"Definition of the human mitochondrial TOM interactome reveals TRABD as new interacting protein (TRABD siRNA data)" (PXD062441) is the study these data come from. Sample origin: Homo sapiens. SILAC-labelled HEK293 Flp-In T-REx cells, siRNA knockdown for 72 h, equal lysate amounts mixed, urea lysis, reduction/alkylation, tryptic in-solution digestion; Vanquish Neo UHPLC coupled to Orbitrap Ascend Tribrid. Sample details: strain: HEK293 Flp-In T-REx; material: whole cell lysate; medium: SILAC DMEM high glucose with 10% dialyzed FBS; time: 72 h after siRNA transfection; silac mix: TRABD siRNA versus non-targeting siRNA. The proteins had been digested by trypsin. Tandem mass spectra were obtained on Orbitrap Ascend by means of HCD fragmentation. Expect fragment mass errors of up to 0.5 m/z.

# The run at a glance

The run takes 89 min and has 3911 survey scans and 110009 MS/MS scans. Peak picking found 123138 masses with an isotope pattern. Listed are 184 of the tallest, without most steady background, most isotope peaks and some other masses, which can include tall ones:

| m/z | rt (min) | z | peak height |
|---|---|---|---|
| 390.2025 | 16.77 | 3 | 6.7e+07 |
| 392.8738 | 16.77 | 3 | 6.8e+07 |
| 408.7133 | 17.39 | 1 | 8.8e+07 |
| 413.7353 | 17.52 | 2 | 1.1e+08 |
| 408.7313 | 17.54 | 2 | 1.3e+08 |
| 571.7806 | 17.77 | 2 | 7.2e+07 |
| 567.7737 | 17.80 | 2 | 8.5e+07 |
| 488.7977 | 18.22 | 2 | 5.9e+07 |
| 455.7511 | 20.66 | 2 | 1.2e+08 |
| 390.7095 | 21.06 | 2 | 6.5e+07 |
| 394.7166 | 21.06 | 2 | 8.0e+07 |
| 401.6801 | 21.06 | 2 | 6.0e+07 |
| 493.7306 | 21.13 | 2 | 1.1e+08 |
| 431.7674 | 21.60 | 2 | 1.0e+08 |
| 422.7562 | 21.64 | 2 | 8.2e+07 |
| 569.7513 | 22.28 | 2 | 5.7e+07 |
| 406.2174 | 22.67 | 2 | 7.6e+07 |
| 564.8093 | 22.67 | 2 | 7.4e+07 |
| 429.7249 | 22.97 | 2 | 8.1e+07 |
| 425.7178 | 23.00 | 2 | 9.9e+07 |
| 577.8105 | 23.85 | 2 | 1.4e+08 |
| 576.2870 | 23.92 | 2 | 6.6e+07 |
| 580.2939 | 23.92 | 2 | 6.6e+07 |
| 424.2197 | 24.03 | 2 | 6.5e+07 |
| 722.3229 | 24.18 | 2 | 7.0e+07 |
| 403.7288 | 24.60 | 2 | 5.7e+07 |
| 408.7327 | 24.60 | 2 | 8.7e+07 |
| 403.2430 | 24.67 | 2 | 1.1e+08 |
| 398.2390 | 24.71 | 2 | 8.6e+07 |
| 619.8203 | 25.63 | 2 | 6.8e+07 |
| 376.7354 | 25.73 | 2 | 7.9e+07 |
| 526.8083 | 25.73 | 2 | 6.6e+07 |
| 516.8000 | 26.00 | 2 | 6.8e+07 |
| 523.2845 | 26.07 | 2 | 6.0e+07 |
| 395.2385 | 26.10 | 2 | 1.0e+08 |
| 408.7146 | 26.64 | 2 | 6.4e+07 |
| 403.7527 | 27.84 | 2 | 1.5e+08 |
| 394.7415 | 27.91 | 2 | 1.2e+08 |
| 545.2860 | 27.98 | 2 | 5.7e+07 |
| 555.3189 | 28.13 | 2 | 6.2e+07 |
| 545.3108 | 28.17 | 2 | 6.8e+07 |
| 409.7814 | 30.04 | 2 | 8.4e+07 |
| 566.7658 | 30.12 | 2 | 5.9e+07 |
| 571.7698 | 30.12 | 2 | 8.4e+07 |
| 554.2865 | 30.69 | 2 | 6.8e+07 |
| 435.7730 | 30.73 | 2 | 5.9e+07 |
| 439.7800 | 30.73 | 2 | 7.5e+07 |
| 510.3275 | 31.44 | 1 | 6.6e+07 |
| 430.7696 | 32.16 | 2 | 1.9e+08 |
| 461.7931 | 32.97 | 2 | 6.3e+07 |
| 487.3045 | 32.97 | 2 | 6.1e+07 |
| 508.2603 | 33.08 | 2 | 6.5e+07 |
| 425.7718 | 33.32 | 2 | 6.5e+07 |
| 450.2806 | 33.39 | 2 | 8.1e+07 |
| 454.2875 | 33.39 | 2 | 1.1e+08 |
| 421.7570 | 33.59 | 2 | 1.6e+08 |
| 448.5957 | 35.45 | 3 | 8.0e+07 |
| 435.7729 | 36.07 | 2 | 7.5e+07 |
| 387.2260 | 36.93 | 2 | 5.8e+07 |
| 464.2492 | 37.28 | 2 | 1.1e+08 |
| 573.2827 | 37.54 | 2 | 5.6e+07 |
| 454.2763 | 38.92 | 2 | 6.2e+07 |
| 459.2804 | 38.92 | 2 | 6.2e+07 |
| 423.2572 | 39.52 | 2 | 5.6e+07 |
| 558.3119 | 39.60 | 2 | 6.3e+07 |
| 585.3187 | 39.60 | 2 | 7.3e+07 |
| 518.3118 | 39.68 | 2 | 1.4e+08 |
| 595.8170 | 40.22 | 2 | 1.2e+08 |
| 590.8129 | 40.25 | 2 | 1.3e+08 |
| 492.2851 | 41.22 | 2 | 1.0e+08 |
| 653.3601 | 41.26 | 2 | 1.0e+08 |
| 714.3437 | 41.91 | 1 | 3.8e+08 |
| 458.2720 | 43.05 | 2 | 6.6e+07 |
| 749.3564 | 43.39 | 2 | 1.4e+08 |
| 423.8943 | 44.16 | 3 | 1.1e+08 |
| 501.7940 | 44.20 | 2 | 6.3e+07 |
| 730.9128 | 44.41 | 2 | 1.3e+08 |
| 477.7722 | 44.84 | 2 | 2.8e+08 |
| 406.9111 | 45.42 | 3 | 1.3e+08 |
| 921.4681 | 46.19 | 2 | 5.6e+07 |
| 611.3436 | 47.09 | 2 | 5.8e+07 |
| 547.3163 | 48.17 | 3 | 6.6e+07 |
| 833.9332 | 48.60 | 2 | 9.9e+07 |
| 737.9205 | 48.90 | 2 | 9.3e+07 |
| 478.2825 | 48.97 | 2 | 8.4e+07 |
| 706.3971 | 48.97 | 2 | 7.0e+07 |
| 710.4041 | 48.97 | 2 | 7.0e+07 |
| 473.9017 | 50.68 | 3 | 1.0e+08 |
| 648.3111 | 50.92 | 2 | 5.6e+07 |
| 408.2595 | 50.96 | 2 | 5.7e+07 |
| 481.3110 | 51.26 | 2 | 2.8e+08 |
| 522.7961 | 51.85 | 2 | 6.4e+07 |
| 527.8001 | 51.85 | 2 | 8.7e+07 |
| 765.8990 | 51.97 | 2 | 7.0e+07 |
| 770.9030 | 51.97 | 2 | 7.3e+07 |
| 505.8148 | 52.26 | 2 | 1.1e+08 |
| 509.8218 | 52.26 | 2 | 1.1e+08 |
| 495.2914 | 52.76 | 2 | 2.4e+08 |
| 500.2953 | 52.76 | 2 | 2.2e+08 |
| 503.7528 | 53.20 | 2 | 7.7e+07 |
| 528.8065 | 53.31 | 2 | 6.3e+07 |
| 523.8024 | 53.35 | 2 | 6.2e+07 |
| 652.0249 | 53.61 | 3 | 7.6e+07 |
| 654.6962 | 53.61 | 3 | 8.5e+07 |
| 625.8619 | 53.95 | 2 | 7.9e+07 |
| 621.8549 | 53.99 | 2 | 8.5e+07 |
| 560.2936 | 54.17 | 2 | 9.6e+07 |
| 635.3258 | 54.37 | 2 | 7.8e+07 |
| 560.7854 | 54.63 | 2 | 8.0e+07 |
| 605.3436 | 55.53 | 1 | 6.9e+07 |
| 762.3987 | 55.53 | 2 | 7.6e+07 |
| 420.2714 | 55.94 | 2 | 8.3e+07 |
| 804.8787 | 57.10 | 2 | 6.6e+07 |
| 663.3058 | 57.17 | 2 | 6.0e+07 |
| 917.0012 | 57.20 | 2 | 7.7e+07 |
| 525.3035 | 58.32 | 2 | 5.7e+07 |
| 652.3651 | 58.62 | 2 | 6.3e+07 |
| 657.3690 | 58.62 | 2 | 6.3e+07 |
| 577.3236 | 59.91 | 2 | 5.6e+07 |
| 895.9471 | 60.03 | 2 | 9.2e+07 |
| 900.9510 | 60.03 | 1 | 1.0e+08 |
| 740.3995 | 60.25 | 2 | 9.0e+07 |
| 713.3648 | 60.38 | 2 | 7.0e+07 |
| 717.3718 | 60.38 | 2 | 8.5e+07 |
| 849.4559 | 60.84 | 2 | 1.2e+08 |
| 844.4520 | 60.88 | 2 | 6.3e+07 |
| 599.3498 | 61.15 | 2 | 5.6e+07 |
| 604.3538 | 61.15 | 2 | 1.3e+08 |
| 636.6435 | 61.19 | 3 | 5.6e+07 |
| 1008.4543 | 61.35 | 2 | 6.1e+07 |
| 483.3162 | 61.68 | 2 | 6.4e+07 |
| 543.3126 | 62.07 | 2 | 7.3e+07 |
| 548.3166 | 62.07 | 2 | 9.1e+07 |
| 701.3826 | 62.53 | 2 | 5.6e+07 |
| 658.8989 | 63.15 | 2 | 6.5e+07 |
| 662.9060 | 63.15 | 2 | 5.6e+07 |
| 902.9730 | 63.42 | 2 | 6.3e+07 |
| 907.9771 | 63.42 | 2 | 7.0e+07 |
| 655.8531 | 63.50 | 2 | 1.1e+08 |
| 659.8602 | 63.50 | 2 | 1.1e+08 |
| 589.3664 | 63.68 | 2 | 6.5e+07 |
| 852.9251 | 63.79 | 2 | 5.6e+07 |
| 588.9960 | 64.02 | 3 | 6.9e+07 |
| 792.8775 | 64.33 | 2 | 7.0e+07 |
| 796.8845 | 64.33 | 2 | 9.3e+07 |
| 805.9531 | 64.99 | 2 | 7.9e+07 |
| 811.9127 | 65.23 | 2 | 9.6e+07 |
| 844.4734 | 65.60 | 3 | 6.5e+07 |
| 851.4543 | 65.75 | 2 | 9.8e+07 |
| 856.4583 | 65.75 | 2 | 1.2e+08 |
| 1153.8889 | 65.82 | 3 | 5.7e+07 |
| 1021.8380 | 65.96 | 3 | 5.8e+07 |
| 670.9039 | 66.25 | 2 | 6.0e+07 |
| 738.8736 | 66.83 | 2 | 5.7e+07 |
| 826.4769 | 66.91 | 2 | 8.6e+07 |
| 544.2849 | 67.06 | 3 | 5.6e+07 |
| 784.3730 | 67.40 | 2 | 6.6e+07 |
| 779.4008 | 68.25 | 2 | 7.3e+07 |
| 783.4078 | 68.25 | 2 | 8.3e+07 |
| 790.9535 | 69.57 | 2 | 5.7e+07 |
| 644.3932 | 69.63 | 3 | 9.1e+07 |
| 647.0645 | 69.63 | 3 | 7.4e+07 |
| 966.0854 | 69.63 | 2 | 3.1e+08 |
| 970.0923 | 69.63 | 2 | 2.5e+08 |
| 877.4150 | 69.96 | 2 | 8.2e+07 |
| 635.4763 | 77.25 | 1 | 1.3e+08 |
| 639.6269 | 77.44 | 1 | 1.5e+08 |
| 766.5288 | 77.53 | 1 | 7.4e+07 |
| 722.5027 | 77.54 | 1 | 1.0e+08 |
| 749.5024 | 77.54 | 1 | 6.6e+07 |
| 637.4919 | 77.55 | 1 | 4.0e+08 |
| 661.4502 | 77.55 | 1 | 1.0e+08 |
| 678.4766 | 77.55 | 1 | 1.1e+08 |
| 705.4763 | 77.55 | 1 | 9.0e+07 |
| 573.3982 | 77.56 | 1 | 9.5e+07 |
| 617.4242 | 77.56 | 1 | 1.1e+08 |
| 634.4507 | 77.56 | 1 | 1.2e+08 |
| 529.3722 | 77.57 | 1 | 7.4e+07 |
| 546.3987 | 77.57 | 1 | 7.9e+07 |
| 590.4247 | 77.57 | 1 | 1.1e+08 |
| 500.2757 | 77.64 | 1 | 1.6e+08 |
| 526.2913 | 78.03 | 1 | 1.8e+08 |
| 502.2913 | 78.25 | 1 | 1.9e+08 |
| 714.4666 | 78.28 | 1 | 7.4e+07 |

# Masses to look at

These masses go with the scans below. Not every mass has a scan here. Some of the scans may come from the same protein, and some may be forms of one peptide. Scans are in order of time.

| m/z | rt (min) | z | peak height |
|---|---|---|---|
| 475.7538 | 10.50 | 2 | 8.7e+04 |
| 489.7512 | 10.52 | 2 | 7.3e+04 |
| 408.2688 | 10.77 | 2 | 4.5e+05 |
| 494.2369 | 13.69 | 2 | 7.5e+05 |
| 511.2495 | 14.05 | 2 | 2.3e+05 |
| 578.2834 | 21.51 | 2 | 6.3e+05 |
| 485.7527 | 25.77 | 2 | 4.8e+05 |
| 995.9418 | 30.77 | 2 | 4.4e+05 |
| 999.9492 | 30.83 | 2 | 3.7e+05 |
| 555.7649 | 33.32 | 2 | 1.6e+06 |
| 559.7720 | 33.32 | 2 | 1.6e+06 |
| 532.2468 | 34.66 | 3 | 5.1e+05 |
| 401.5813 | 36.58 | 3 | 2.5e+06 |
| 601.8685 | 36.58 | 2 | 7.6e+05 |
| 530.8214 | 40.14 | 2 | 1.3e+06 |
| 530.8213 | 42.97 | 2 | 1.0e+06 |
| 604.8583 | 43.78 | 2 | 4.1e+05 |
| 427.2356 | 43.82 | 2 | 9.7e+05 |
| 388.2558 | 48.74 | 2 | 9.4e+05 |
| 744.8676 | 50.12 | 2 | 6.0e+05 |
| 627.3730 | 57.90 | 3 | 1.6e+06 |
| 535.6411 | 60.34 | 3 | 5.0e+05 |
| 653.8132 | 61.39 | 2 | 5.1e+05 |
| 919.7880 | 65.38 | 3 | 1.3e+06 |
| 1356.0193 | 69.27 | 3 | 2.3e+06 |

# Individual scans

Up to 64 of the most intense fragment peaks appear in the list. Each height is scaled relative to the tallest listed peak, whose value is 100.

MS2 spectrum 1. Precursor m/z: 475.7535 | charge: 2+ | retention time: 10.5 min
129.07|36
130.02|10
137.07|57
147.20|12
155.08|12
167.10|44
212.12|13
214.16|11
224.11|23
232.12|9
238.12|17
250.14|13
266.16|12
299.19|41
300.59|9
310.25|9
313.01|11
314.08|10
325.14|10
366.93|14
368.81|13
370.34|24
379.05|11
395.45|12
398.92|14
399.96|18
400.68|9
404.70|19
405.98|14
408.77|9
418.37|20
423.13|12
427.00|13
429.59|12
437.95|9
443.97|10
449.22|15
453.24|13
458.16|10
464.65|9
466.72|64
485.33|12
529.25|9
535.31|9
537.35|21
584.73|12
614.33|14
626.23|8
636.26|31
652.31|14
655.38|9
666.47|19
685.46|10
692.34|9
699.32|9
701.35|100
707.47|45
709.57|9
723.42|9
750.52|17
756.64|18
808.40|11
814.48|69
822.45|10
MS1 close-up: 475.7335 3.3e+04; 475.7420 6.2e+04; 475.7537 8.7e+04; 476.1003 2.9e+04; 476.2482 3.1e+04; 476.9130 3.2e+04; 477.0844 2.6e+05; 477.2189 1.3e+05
First choice: K[+8.0142]LSEADNR[+10.0083], probability 99%
Protein: Translocon-associated protein subunit gamma (SSR3, Q9UNL2)
Annotated peaks: 701.35 y6; 814.48 y7; 466.72 precursor-H2O^2+; 167.10 y1-H2O; 299.19 y2; 537.35 b5; 652.31 b6; 614.33 y5; 250.14 b2; 485.33 y4

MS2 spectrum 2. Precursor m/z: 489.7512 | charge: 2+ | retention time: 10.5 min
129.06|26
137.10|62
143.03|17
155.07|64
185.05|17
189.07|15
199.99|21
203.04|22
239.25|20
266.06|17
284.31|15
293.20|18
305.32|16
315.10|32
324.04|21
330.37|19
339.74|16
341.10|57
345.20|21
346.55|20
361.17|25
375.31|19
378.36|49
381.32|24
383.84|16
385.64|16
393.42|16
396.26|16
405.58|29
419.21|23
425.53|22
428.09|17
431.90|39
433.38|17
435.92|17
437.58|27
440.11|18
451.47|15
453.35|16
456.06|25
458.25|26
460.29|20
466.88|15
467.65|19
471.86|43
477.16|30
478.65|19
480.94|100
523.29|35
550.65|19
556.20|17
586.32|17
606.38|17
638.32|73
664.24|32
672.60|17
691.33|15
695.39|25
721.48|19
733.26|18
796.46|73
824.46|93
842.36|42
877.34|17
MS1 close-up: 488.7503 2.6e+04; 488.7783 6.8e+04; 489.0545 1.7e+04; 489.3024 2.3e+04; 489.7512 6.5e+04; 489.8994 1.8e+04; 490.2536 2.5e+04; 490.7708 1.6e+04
First choice: NLR[+10.0083]EDGEK[+8.0142], probability 99%
Protein: Guanine nucleotide-binding protein G(i) subunit alpha-3 (GNAI3, P08754) (or a close relative)
Annotated peaks: 480.94 precursor-H2O^2+; 824.46 b7; 638.32 b5; 155.07 y1; 137.10 y1-H2O; 341.10 y3; 523.29 b4; 456.06 y4; 695.39 b6; 293.20 y5^2+; 284.31 y2

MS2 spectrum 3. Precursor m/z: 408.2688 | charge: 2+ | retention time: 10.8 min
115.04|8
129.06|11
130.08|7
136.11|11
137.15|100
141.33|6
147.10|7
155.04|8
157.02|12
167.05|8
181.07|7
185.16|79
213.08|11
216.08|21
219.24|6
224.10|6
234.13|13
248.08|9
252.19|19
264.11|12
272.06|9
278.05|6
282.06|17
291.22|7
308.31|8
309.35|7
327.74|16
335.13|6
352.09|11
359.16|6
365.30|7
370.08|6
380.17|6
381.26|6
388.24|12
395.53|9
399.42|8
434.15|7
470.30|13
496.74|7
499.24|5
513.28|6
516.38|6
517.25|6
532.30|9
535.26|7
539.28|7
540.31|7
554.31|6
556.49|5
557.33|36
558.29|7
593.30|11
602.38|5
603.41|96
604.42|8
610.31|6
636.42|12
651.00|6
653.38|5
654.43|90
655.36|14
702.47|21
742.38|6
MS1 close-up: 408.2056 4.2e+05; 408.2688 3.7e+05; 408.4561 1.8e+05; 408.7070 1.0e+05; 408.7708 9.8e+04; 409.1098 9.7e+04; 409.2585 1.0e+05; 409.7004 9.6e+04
First choice: LVSQK[+8.0142]PK[+8.0142], probability 99%
Protein: Glucosidase 2 subunit beta (PRKCSH, P14314)
Annotated peaks: 137.15 y1-H2O; 603.41 y5; 185.16 a2; 702.47 y6; 252.19 y2; 234.13 y2-H2O; 388.24 y3; 213.08 b2; 604.42 y5 13C; 516.38 y4

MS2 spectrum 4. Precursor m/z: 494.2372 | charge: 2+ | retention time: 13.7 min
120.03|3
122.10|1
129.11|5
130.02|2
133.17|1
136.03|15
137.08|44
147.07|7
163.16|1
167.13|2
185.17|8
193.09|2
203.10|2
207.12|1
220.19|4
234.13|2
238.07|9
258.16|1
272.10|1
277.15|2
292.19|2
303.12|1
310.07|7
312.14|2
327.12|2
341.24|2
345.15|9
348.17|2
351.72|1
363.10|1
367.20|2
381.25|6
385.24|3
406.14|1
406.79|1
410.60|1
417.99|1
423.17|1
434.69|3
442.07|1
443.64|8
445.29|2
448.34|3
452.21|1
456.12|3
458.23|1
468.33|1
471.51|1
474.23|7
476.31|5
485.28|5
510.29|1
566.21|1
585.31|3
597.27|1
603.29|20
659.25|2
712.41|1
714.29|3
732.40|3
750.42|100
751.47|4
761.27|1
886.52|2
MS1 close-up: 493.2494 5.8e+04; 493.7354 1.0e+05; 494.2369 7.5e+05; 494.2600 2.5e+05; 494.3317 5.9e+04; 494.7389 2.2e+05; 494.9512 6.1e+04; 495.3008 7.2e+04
First choice: TK[+8.0142]FEEC[+57.0215]R[+10.0083], probability 99%
Protein: Ran-specific GTPase-activating protein (RANBP1, P43487)
Annotated peaks: 750.42 y5; 603.29 y4; 238.07 b2; 345.15 y2; 443.64 y6^2+; 185.17 y1; 474.23 y3; 485.28 precursor-H2O^2+; 751.47 y5 13C; 220.19 b2-H2O; 456.12 y3-H2O; 585.31 y4-H2O; 732.40 y5-H2O; 385.24 b3; 120.03 F immonium; 167.13 y1-H2O; 367.20 b3-H2O; 327.12 y2-H2O

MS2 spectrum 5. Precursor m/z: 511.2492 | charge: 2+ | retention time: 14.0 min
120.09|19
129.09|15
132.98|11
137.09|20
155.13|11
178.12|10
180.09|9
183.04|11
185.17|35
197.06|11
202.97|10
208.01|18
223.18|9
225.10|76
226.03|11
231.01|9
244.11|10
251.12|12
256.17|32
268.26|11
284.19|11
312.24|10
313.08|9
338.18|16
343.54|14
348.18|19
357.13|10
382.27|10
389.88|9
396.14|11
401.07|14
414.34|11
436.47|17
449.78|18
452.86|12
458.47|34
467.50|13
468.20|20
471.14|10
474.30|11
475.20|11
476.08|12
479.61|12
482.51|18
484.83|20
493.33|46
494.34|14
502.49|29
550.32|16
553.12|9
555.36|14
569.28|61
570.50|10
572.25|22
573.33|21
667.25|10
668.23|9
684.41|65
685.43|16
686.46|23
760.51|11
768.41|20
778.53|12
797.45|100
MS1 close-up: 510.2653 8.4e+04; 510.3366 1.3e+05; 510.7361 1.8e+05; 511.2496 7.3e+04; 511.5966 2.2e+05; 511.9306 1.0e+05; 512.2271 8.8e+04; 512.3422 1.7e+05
First choice: SHLDSPEAR[+10.0083], probability 99%
Protein: RNA-binding protein 42 (RBM42, Q9BTD8)
Annotated peaks: 797.45 y7; 225.10 b2; 684.41 y6; 569.28 y5; 185.17 y1; 256.17 y2; 502.49 precursor-H2O^2+; 338.18 b3; 685.43 y6 13C; 197.06 a2

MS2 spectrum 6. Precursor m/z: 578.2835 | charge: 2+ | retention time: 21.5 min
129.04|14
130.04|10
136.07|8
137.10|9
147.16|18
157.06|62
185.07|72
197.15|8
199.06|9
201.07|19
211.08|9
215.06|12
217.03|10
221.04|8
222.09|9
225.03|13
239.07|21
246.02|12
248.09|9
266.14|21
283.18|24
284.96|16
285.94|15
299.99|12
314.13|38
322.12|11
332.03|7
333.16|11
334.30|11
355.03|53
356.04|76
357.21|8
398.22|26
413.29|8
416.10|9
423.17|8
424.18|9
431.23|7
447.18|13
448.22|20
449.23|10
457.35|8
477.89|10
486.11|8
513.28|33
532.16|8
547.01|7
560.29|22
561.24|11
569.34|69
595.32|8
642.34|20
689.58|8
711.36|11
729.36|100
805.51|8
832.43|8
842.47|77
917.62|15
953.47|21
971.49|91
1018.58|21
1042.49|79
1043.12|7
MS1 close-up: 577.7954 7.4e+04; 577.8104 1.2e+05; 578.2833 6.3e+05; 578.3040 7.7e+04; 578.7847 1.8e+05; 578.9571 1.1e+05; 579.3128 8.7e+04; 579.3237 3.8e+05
First choice: IAELSEDDQK[+8.0142], probability 99%
Protein: GTP-binding protein 4 (GTPBP4, Q9BZE4)
Annotated peaks: 729.36 y6; 971.49 y8; 1042.49 y9; 842.47 y7; 185.07 b2; 569.34 precursor-H2O^2+; 157.06 a2; 314.13 b3; 513.28 y4; 398.22 y3; 283.18 y2; 266.14 y2-NH3; 953.47 y8-H2O; 642.34 y5; 711.36 y6-H2O; 137.10 y1-H2O

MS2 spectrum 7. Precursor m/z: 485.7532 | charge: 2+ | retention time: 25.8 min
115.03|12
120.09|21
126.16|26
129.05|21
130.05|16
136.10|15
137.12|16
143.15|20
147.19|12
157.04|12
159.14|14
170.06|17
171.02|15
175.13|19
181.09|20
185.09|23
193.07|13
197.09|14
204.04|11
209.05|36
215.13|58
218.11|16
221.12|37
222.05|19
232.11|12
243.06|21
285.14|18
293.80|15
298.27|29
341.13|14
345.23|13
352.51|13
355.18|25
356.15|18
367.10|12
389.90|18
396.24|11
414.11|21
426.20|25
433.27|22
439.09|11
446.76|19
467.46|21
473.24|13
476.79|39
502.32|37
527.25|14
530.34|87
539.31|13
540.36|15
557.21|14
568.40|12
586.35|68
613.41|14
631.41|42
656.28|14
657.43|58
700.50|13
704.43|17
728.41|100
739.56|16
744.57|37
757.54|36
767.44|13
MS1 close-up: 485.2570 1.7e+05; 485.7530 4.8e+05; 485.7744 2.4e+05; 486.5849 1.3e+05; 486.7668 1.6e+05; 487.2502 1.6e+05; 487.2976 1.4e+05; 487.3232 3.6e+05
First choice: ELAAC[+57.0215]QLR[+10.0083], probability 99%
Protein: Kinesin-1 heavy chain (KIF5B, P33176)
Annotated peaks: 728.41 y6; 586.35 y4; 215.13 a2; 657.43 y5; 476.79 precursor-H2O^2+; 298.27 y2; 426.20 y3; 185.09 y1; 243.06 b2; 293.80 y4^2+; 656.28 b6-NH3; 527.25 b5-H2O

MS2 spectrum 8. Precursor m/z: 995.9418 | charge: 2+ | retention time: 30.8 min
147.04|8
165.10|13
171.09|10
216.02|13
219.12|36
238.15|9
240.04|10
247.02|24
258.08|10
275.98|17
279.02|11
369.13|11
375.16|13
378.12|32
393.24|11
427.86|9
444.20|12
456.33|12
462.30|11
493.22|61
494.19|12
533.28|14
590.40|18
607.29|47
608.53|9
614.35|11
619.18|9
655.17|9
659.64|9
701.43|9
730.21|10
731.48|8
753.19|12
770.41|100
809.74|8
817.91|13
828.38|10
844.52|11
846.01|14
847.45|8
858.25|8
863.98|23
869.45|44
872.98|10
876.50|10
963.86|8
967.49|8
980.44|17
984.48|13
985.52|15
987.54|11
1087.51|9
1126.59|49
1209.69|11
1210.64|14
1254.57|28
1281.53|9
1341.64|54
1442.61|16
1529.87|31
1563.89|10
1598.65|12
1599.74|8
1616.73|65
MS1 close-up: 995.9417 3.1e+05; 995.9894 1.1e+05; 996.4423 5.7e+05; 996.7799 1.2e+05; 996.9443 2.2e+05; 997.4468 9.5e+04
First choice: VFQSSTSQEQVYNDC[+57.0215]AK, probability 99%
Protein: Kinesin-1 heavy chain (KIF5B, P33176)
Annotated peaks: 770.41 y6; 1616.73 y14; 493.22 y4; 1341.64 y11; 1126.59 y9; 607.29 y5; 869.45 y7; 219.12 a2; 378.12 y3; 1529.87 y13; 1254.57 y10; 247.02 b2; 980.44 y8-NH3; 1442.61 y12; 375.16 b3; 444.20 b4-H2O; 1598.65 y14-H2O; 494.19 y4 13C; 462.30 b4; 872.98 y15^2+; 147.04 y1; 847.45 b8-H2O; 1599.74 y14-H2O 13C

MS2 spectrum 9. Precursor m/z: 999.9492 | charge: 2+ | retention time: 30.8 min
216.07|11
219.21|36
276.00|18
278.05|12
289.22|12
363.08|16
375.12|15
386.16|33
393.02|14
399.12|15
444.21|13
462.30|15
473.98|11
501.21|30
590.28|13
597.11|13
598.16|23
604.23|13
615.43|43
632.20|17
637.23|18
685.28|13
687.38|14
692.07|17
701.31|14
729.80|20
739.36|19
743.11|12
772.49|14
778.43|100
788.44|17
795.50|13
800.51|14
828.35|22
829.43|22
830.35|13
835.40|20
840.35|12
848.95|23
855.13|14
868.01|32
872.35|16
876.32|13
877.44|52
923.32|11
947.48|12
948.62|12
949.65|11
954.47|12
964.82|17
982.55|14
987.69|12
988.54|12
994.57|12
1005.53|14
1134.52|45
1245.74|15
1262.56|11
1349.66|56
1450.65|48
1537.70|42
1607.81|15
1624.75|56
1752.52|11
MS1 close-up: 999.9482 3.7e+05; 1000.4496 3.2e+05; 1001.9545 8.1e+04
Compared with scan 8, the neutral mass is about 8.01 Da heavier. The peaks in common include that scan's b3 and b4. Moved by the same mass: scan 8's y3 to 386.16, y4 to 501.21, y5 to 615.43, y6 to 778.43, y7 to 877.44.
First choice: VFQSSTSQEQVYNDC[+57.0215]AK[+8.0142], probability 99%
Protein: Kinesin-1 heavy chain (KIF5B, P33176)
Annotated peaks: 778.43 y6; 1624.75 y14; 1349.66 y11; 877.44 y7; 1450.65 y12; 1134.52 y9; 615.43 y5; 1537.70 y13; 219.21 a2; 386.16 y3; 868.01 y15-H2O^2+; 501.21 y4; 632.20 b6-H2O or y10^2+; 375.12 b3; 462.30 b4; 1005.53 y8; 444.21 b4-H2O; 988.54 y8-NH3; 994.57 b9; 1262.56 y10

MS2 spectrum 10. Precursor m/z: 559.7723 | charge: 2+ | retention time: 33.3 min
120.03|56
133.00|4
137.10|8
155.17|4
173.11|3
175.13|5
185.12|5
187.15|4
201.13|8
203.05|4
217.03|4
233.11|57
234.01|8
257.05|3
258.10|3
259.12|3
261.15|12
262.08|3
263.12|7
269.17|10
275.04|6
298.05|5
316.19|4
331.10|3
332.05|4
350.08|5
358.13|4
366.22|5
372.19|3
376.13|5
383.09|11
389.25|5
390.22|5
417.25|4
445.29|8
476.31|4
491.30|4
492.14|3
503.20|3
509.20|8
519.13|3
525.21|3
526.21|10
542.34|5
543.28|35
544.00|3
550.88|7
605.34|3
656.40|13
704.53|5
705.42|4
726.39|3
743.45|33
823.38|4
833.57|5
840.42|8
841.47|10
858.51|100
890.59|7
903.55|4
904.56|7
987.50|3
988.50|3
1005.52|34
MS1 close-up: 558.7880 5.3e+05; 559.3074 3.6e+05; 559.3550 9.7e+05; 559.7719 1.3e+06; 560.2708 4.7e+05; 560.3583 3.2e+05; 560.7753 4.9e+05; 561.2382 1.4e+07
First choice: LFDSIC[+57.0215]NNK[+8.0142], probability 99%
Protein: Guanine nucleotide-binding protein G(i) subunit alpha-3 (GNAI3, P08754) (or a close relative)
Annotated peaks: 858.51 y7; 233.11 a2; 120.03 F immonium; 543.28 y4; 1005.52 y8; 743.45 y6; 656.40 y5; 261.15 b2; 383.09 y3; 269.17 y2; 841.47 y7-NH3; 526.21 y4-NH3; 840.42 y7-H2O; 137.10 y1-H2O; 445.29 b4-H2O; 376.13 b3; 366.22 y3-NH3; 155.17 y1; 358.13 b3-H2O; 372.19 y6^2+; 988.50 y8-NH3; 726.39 y6-NH3; 987.50 y8-H2O

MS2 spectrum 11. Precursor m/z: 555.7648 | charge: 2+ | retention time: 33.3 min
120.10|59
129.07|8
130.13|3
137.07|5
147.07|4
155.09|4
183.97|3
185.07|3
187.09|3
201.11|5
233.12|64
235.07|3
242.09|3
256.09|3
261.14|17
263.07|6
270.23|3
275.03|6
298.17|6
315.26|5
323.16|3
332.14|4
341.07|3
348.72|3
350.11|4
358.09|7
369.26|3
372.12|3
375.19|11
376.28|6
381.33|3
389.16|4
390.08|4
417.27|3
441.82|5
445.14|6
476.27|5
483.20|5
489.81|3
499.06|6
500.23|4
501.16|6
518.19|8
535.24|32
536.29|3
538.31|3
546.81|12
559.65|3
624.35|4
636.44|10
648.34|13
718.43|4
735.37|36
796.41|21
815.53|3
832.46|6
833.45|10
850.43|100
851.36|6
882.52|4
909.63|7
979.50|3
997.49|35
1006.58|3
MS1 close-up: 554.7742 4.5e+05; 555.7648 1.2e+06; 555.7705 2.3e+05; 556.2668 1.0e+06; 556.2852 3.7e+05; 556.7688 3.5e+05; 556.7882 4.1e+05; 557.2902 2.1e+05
Compared with scan 10, this peptide measures about 8.01 Da lighter. Moved by the same mass: scan 10's y1 to 147.07, y3 to 375.19, y4 to 535.24, y5 to 648.34, y6 to 735.37.
First choice: LFDSIC[+57.0215]NNK, probability 99%
Protein: Guanine nucleotide-binding protein G(i) subunit alpha-3 (GNAI3, P08754) (or a close relative)
Annotated peaks: 850.43 y7; 233.12 a2; 120.10 F immonium; 735.37 y6; 997.49 y8; 535.24 y4; 261.14 y2 or b2; 648.34 y5; 546.81 precursor-H2O^2+; 375.19 y3; 833.45 b7-NH3 or y7-NH3; 518.19 y4-NH3; 851.36 y7 13C; 445.14 b4-H2O; 147.07 y1; 536.29 y4 13C; 979.50 y8-H2O

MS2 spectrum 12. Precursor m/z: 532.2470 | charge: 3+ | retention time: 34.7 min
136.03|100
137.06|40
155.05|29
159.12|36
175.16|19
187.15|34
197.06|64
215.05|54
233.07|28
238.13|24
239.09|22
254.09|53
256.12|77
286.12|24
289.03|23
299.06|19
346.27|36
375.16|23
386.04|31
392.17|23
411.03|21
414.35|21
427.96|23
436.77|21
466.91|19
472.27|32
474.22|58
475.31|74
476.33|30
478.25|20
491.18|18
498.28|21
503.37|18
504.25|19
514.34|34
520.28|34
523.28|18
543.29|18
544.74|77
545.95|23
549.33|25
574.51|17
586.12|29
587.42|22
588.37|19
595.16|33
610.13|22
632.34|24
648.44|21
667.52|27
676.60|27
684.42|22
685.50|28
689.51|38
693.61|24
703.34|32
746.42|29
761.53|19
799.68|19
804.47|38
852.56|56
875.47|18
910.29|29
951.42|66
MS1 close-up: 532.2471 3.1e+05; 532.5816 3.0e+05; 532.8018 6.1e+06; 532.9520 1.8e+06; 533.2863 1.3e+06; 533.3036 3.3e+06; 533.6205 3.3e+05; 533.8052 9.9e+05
First choice: EIYTHFTC[+57.0215]ATDTK[+8.0142], probability 99%
Protein: Guanine nucleotide-binding protein G(i) subunit alpha-3 (GNAI3, P08754) (or a close relative)
Annotated peaks: 136.03 Y immonium; 256.12 y2; 544.74 y9^2+; 951.42 y8; 215.05 a2; 804.47 y7; 595.16 y10^2+; 472.27 y4; 703.34 y6; 155.05 y1; 238.13 y2-H2O; 543.29 y5

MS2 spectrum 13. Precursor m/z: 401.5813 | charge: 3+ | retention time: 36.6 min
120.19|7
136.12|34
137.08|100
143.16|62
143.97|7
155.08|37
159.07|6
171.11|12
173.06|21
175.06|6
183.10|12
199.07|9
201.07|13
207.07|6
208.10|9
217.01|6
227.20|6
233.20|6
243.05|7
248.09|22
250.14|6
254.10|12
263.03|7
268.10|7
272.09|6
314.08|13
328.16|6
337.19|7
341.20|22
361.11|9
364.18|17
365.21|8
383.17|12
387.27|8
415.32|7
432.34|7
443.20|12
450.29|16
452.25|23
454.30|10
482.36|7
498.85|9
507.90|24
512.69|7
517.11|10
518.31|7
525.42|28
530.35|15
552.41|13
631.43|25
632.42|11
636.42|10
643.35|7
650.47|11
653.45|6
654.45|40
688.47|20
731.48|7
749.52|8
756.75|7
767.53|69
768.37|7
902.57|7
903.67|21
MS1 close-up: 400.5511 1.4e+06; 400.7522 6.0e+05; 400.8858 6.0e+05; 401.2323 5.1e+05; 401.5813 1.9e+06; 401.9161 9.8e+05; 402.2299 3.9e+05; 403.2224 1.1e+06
First choice: VAEK[+8.0142]LEALSVK[+8.0142], probability 99%
Protein: Ran-specific GTPase-activating protein (RANBP1, P43487)
Annotated peaks: 137.08 y1-H2O; 767.53 y7; 143.16 a2; 654.45 y6; 155.08 y1; 525.42 y5; 507.90 y9-H2O^2+; 452.25 y8^2+; 341.20 y3; 903.67 y8; 552.41 y10^2+; 171.11 b2; 454.30 y4; 517.11 y9^2+; 636.42 y6-H2O; 749.52 b7; 731.48 b7-H2O; 768.37 y7 13C

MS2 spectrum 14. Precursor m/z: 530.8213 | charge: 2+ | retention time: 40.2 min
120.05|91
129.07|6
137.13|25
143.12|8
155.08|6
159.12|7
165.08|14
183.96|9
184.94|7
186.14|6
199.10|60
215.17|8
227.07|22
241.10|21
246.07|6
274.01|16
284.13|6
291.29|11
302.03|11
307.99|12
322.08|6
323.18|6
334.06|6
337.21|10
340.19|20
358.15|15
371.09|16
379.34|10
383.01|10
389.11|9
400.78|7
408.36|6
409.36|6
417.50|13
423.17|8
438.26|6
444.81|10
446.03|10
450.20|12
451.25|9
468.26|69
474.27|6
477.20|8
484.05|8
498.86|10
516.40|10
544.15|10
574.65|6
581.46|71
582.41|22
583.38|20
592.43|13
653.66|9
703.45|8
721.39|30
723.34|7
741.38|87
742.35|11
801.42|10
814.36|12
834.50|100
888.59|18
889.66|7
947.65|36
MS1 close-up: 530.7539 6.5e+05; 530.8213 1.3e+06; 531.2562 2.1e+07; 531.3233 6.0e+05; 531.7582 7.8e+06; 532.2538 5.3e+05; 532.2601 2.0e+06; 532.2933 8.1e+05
First choice: ILIEDWK[+8.0142]K[+8.0142], probability 99%
Protein: Glucosidase 2 subunit beta (PRKCSH, P14314)
Annotated peaks: 834.50 y6; 199.10 a2; 947.65 y7; 721.39 y5; 137.13 y1-H2O; 227.07 b2; 340.19 b3; 888.59 b7-H2O; 592.43 y4; 291.29 y2; 703.45 y5-H2O; 477.20 y3; 159.12 W immonium; 889.66 b7-H2O 13C; 322.08 b3-H2O; 474.27 y7^2+; 155.08 y1

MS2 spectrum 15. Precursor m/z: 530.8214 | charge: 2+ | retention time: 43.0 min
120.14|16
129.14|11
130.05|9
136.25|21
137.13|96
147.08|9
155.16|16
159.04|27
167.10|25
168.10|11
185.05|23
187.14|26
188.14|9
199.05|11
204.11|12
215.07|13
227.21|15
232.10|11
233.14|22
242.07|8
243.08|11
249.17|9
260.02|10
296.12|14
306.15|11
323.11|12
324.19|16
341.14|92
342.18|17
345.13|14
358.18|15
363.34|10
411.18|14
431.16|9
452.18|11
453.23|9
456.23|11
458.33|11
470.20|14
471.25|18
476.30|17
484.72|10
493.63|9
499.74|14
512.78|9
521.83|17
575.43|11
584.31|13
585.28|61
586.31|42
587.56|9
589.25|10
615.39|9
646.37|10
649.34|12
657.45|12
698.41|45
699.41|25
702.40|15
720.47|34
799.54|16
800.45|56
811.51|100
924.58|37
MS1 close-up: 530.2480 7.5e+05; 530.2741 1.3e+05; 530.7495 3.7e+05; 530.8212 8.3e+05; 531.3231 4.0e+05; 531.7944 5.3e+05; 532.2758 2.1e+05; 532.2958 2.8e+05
First choice: K[+8.0142]ILIEDWK[+8.0142], probability 99%
Protein: Glucosidase 2 subunit beta (PRKCSH, P14314)
Annotated peaks: 811.51 y6; 137.13 y1-H2O; 341.14 y2; 585.28 y4; 698.41 y5; 924.58 y7; 720.47 b6; 159.04 W immonium; 699.41 y5 13C; 233.14 b2-NH3; 476.30 b4; 521.83 precursor-H2O^2+; 324.19 y2-NH3; 155.16 y1; 702.40 b6-H2O; 456.23 y3; 458.33 b4-H2O; 363.34 b3

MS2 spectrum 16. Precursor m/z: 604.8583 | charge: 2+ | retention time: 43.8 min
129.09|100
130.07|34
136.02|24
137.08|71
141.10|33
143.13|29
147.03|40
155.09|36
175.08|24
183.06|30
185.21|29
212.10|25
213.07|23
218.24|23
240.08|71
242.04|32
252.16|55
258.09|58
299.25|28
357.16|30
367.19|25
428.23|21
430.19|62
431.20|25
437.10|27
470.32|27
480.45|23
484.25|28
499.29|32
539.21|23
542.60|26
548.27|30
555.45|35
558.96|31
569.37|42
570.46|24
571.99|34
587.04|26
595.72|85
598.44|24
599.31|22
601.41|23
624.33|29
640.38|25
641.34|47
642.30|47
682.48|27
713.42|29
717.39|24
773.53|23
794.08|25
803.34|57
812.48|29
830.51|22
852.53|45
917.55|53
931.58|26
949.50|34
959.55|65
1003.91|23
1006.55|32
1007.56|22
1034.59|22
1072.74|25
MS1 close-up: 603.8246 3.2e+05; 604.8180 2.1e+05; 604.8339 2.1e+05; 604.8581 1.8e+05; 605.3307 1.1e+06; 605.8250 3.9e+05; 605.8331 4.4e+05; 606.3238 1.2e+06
First choice: K[+8.0142]LFVQDLATR[+10.0083], probability 99%
Protein: Kinesin-1 heavy chain (KIF5B, P33176)
Annotated peaks: 595.72 precursor-H2O^2+; 959.55 y8; 852.53 b7; 1006.55 b9-H2O; 357.16 y3; 713.42 y6; 185.21 y1; 812.48 y7; 624.33 b5; 470.32 y4; 1072.74 y9; 480.45 y8^2+

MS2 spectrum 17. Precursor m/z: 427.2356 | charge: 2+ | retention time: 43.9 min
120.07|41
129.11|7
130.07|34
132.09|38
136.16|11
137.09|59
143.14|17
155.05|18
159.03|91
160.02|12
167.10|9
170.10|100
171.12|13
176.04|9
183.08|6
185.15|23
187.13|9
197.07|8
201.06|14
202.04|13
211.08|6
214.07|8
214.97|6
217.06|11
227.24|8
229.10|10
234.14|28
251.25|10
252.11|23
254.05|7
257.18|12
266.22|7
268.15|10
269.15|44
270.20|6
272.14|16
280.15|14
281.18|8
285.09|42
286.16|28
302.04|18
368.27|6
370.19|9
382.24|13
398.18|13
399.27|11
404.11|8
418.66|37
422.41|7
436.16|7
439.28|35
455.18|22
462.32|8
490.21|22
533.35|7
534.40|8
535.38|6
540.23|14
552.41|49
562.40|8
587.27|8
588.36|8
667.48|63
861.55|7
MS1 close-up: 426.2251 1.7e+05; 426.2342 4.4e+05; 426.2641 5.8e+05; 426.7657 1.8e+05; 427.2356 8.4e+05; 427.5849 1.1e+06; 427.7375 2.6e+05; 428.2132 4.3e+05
First choice: WDLGLNK[+8.0142], probability 99%
Protein: Regulator of nonsense transcripts 1 (UPF1, Q92900)
Annotated peaks: 667.48 y6; 137.09 y1-H2O; 552.41 y5; 269.15 y2; 418.66 precursor-H2O^2+; 439.28 y4; 252.11 y2-NH3; 302.04 b2; 155.05 y1; 382.24 y3; 251.25 y2-H2O

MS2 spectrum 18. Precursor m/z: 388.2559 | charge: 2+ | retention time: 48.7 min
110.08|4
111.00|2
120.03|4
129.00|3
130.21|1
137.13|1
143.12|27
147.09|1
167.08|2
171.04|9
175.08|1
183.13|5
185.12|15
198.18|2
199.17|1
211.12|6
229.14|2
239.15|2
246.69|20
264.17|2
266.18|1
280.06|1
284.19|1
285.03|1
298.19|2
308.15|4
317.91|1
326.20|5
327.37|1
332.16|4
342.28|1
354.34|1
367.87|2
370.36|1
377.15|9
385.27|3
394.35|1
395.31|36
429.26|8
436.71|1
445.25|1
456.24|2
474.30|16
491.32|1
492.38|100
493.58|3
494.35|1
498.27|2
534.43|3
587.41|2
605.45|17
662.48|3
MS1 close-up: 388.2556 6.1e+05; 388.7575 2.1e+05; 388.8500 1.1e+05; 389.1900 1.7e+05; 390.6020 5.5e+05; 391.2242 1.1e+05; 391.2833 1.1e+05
First choice: GLLPPLR[+10.0083], probability 95%
Protein: RNA-binding protein 42 (RBM42, Q9BTD8) (or a close relative)
Annotated peaks: 492.38 y4; 395.31 y3; 143.12 a2; 246.69 y4^2+; 605.45 y5; 474.30 y4-H2O; 185.12 y1; 377.15 y3-H2O; 171.04 b2; 167.08 y1-H2O

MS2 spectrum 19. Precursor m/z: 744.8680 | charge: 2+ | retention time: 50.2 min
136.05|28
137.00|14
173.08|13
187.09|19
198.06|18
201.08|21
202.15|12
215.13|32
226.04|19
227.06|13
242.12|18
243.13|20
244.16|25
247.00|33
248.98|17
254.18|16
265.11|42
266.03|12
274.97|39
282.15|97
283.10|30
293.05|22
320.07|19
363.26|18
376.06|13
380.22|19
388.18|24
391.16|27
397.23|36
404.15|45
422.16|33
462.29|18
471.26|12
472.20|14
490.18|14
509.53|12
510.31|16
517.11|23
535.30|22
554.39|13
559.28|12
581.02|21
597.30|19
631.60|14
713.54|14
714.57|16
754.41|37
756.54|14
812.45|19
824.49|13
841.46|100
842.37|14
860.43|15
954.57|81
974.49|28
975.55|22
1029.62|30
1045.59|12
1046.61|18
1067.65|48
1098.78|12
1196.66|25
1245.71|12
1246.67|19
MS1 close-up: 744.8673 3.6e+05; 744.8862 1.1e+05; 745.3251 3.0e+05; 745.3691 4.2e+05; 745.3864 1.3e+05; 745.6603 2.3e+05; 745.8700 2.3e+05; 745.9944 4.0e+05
First choice: EYELLSDELNQK[+8.0142], probability 99%
Protein: Kinesin-1 heavy chain (KIF5B, P33176)
Annotated peaks: 841.46 y7; 954.57 y8; 1067.65 y9; 404.15 b3-H2O; 265.11 a2; 754.41 y6; 397.23 y3; 422.16 b3; 136.05 Y immonium; 1196.66 y10; 293.05 b2; 535.30 b4; 380.22 y3-NH3; 510.31 y4; 842.37 y7 13C

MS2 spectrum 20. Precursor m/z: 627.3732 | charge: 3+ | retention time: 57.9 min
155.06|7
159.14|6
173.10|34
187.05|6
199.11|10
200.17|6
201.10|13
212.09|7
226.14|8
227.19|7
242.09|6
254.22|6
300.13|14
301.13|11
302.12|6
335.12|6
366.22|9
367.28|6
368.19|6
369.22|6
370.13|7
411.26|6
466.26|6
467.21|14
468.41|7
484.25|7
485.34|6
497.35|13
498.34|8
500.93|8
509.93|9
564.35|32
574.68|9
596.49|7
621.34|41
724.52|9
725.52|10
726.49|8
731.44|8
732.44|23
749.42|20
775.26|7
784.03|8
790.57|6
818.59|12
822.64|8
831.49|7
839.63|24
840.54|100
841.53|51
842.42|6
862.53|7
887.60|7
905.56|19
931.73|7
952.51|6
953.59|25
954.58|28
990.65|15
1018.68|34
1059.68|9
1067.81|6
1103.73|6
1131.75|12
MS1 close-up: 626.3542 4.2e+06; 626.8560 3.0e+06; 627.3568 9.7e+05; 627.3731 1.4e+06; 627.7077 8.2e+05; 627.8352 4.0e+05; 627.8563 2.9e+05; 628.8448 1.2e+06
First choice: TVLQR[+10.0083]PLSLIQGPPGTGK[+8.0142], probability 99%
Protein: Regulator of nonsense transcripts 1 (UPF1, Q92900)
Annotated peaks: 840.54 y16^2+; 621.34 y7; 1018.68 b9; 173.10 a2; 564.35 y6; 732.44 y8-NH3; 749.42 y8; 905.56 b8; 467.21 y5; 201.10 b2; 818.59 b7; 1131.75 b10; 509.93 b9^2+; 784.03 y15^2+; 731.44 y8-H2O; 500.93 b9-H2O^2+; 155.06 y1; 212.09 y2; 862.53 y9; 370.13 y4; 831.49 y16-H2O^2+; 887.60 b8-H2O; 790.57 a7

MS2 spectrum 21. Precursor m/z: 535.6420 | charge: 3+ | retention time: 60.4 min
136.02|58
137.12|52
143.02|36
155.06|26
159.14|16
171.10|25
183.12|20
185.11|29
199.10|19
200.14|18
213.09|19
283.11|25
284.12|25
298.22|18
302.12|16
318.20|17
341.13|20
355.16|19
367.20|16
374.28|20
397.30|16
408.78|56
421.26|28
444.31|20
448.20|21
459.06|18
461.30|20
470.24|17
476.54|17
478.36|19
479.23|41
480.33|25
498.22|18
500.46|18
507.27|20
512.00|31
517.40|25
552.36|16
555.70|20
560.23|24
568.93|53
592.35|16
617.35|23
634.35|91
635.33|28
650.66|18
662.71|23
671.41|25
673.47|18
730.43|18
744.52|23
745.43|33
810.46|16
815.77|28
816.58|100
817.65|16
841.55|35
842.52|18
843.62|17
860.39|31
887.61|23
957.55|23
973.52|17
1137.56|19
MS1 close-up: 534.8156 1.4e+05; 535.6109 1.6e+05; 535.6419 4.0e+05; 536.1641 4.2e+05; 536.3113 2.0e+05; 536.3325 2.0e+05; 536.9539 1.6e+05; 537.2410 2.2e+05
First choice: VAVFSTLAPGVLHGAR[+10.0083], probability 45%
Protein: Integrator complex assembly factor WDR73 (WDR73, Q6P4I2), if the peptide is right
Annotated peaks: 816.58 y8; 408.78 y8^2+; 479.23 y14^3+; 143.02 a2; 185.11 y1; 171.10 b2; 887.61 y9; 817.65 y8 13C

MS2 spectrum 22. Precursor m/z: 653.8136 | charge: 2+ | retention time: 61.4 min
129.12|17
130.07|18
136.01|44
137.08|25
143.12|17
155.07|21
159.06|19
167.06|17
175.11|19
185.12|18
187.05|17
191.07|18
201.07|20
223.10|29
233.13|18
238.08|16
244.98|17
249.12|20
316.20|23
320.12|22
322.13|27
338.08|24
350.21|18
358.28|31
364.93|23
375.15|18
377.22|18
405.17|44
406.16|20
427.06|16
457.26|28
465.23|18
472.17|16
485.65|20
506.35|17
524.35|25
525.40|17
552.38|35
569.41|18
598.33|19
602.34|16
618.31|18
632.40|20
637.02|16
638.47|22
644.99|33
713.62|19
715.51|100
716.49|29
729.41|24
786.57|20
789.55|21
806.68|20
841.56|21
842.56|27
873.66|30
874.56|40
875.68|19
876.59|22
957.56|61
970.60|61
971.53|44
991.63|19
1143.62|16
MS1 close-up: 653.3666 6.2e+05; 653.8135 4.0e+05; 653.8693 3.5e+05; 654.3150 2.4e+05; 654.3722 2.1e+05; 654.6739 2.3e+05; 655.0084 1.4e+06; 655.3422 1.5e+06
First choice: YWDLMNLSEK[+8.0142], probability 99%
Protein: GTP-binding protein 4 (GTPBP4, Q9BZE4)
Annotated peaks: 957.56 y8; 644.99 precursor-H2O^2+; 842.56 y7; 322.13 a2; 729.41 y6; 155.07 y1; 159.06 W immonium; 598.33 y5; 350.21 b2; 465.23 b3; 1143.62 y9

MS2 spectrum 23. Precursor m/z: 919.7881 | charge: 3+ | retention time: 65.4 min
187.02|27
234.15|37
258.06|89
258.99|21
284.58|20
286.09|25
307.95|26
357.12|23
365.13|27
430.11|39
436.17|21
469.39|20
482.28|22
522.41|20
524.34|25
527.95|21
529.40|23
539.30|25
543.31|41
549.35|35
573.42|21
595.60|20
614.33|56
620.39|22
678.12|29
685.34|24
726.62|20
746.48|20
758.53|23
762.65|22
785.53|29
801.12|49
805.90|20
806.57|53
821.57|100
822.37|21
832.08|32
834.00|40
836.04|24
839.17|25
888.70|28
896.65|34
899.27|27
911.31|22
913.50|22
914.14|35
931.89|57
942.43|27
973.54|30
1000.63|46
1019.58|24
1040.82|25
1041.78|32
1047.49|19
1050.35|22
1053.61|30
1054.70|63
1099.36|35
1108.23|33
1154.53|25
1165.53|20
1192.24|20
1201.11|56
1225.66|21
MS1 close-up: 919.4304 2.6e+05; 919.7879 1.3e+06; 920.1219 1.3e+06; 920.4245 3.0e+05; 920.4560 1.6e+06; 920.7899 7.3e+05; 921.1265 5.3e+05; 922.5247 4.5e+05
First choice: AWVWNTHADFADEC[+57.0215]PK[+8.0142]PELLAIR[+10.0083], probability 99%
Protein: Ran-specific GTPase-activating protein (RANBP1, P43487)
Annotated peaks: 821.57 y7; 258.06 b2; 1054.70 y9; 931.89 y16^2+; 1201.11 y20^2+; 801.12 y20^3+; 1000.63 y17^2+; 543.31 b4; 914.14 precursor-H2O^3+; 896.65 y15^2+; 1108.23 y19^2+; 839.17 y14^2+; 357.12 b3; 758.53 b6; 482.28 y4; 822.37 y7 13C; 527.95 y9^2+; 595.60 y5; 1192.24 y20-H2O^2+

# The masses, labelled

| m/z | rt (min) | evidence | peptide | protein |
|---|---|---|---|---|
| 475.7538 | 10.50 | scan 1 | K[+8.0142]LSEADNR[+10.0083] | SSR3 |
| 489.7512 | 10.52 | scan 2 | NLR[+10.0083]EDGEK[+8.0142] | GNAI3 (or a close relative) |
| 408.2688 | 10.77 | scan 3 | LVSQK[+8.0142]PK[+8.0142] | PRKCSH |
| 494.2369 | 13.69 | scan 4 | TK[+8.0142]FEEC[+57.0215]R[+10.0083] | RANBP1 |
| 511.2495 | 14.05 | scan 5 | SHLDSPEAR[+10.0083] | RBM42 |
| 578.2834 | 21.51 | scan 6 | IAELSEDDQK[+8.0142] | GTPBP4 |
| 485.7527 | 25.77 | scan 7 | ELAAC[+57.0215]QLR[+10.0083] | KIF5B |
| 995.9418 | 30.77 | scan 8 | VFQSSTSQEQVYNDC[+57.0215]AK | KIF5B |
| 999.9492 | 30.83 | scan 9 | VFQSSTSQEQVYNDC[+57.0215]AK[+8.0142] | KIF5B |
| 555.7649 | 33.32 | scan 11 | LFDSIC[+57.0215]NNK | GNAI3 (or a close relative) |
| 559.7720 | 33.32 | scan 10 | LFDSIC[+57.0215]NNK[+8.0142] | GNAI3 (or a close relative) |
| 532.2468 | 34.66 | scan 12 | EIYTHFTC[+57.0215]ATDTK[+8.0142] | GNAI3 (or a close relative) |
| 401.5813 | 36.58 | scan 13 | VAEK[+8.0142]LEALSVK[+8.0142] | RANBP1 |
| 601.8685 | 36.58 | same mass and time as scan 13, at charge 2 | VAEK[+8.0142]LEALSVK[+8.0142] | RANBP1 |
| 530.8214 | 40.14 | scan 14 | ILIEDWK[+8.0142]K[+8.0142] | PRKCSH |
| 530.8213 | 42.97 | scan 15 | K[+8.0142]ILIEDWK[+8.0142] | PRKCSH |
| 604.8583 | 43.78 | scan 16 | K[+8.0142]LFVQDLATR[+10.0083] | KIF5B |
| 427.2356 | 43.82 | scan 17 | WDLGLNK[+8.0142] | UPF1 |
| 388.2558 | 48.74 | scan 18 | GLLPPLR[+10.0083] | RBM42 (or a close relative) |
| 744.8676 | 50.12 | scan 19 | EYELLSDELNQK[+8.0142] | KIF5B |
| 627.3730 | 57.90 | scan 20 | TVLQR[+10.0083]PLSLIQGPPGTGK[+8.0142] | UPF1 |
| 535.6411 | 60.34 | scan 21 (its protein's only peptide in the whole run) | VAVFSTLAPGVLHGAR[+10.0083] (only a guess) | WDR73, if the peptide is right (rests on one peptide) |
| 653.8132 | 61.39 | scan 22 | YWDLMNLSEK[+8.0142] | GTPBP4 |
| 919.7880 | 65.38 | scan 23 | AWVWNTHADFADEC[+57.0215]PK[+8.0142]PELLAIR[+10.0083] | RANBP1 |
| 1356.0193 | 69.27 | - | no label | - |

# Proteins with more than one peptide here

- Scans 2, 10, 11 and 12: 3 peptides of Guanine nucleotide-binding protein G(i) subunit alpha-3 (GNAI3, P08754). These scans cover residues 22-29, 249-257 and 318-330 of its 354 residues. Each could also come from a close relative.
- Scans 3, 14 and 15: 3 peptides of Glucosidase 2 subunit beta (PRKCSH, P14314). These scans cover residues 142-150 and 432-438 of its 528 residues.
- Scans 4, 13 and 23: 3 peptides of Ran-specific GTPase-activating protein (RANBP1, P43487). These scans cover residues 119-141, 153-159 and 180-190 of its 201 residues.
- Scans 5 and 18: 2 peptides of RNA-binding protein 42 (RBM42, Q9BTD8). These scans cover residues 131-139 and 307-313 of its 480 residues. 1 of the peptides could also come from a close relative.
- Scans 6 and 22: 2 peptides of GTP-binding protein 4 (GTPBP4, Q9BZE4). These scans cover residues 296-305 and 416-425 of its 634 residues.
- Scans 7, 8, 9, 16 and 19: 4 peptides of Kinesin-1 heavy chain (KIF5B, P33176). These scans cover residues 51-67, 515-526, 628-635 and 801-810 of its 963 residues.
- Scans 17 and 20: 2 peptides of Regulator of nonsense transcripts 1 (UPF1, Q92900). These scans cover residues 333-339 and 492-509 of its 1129 residues.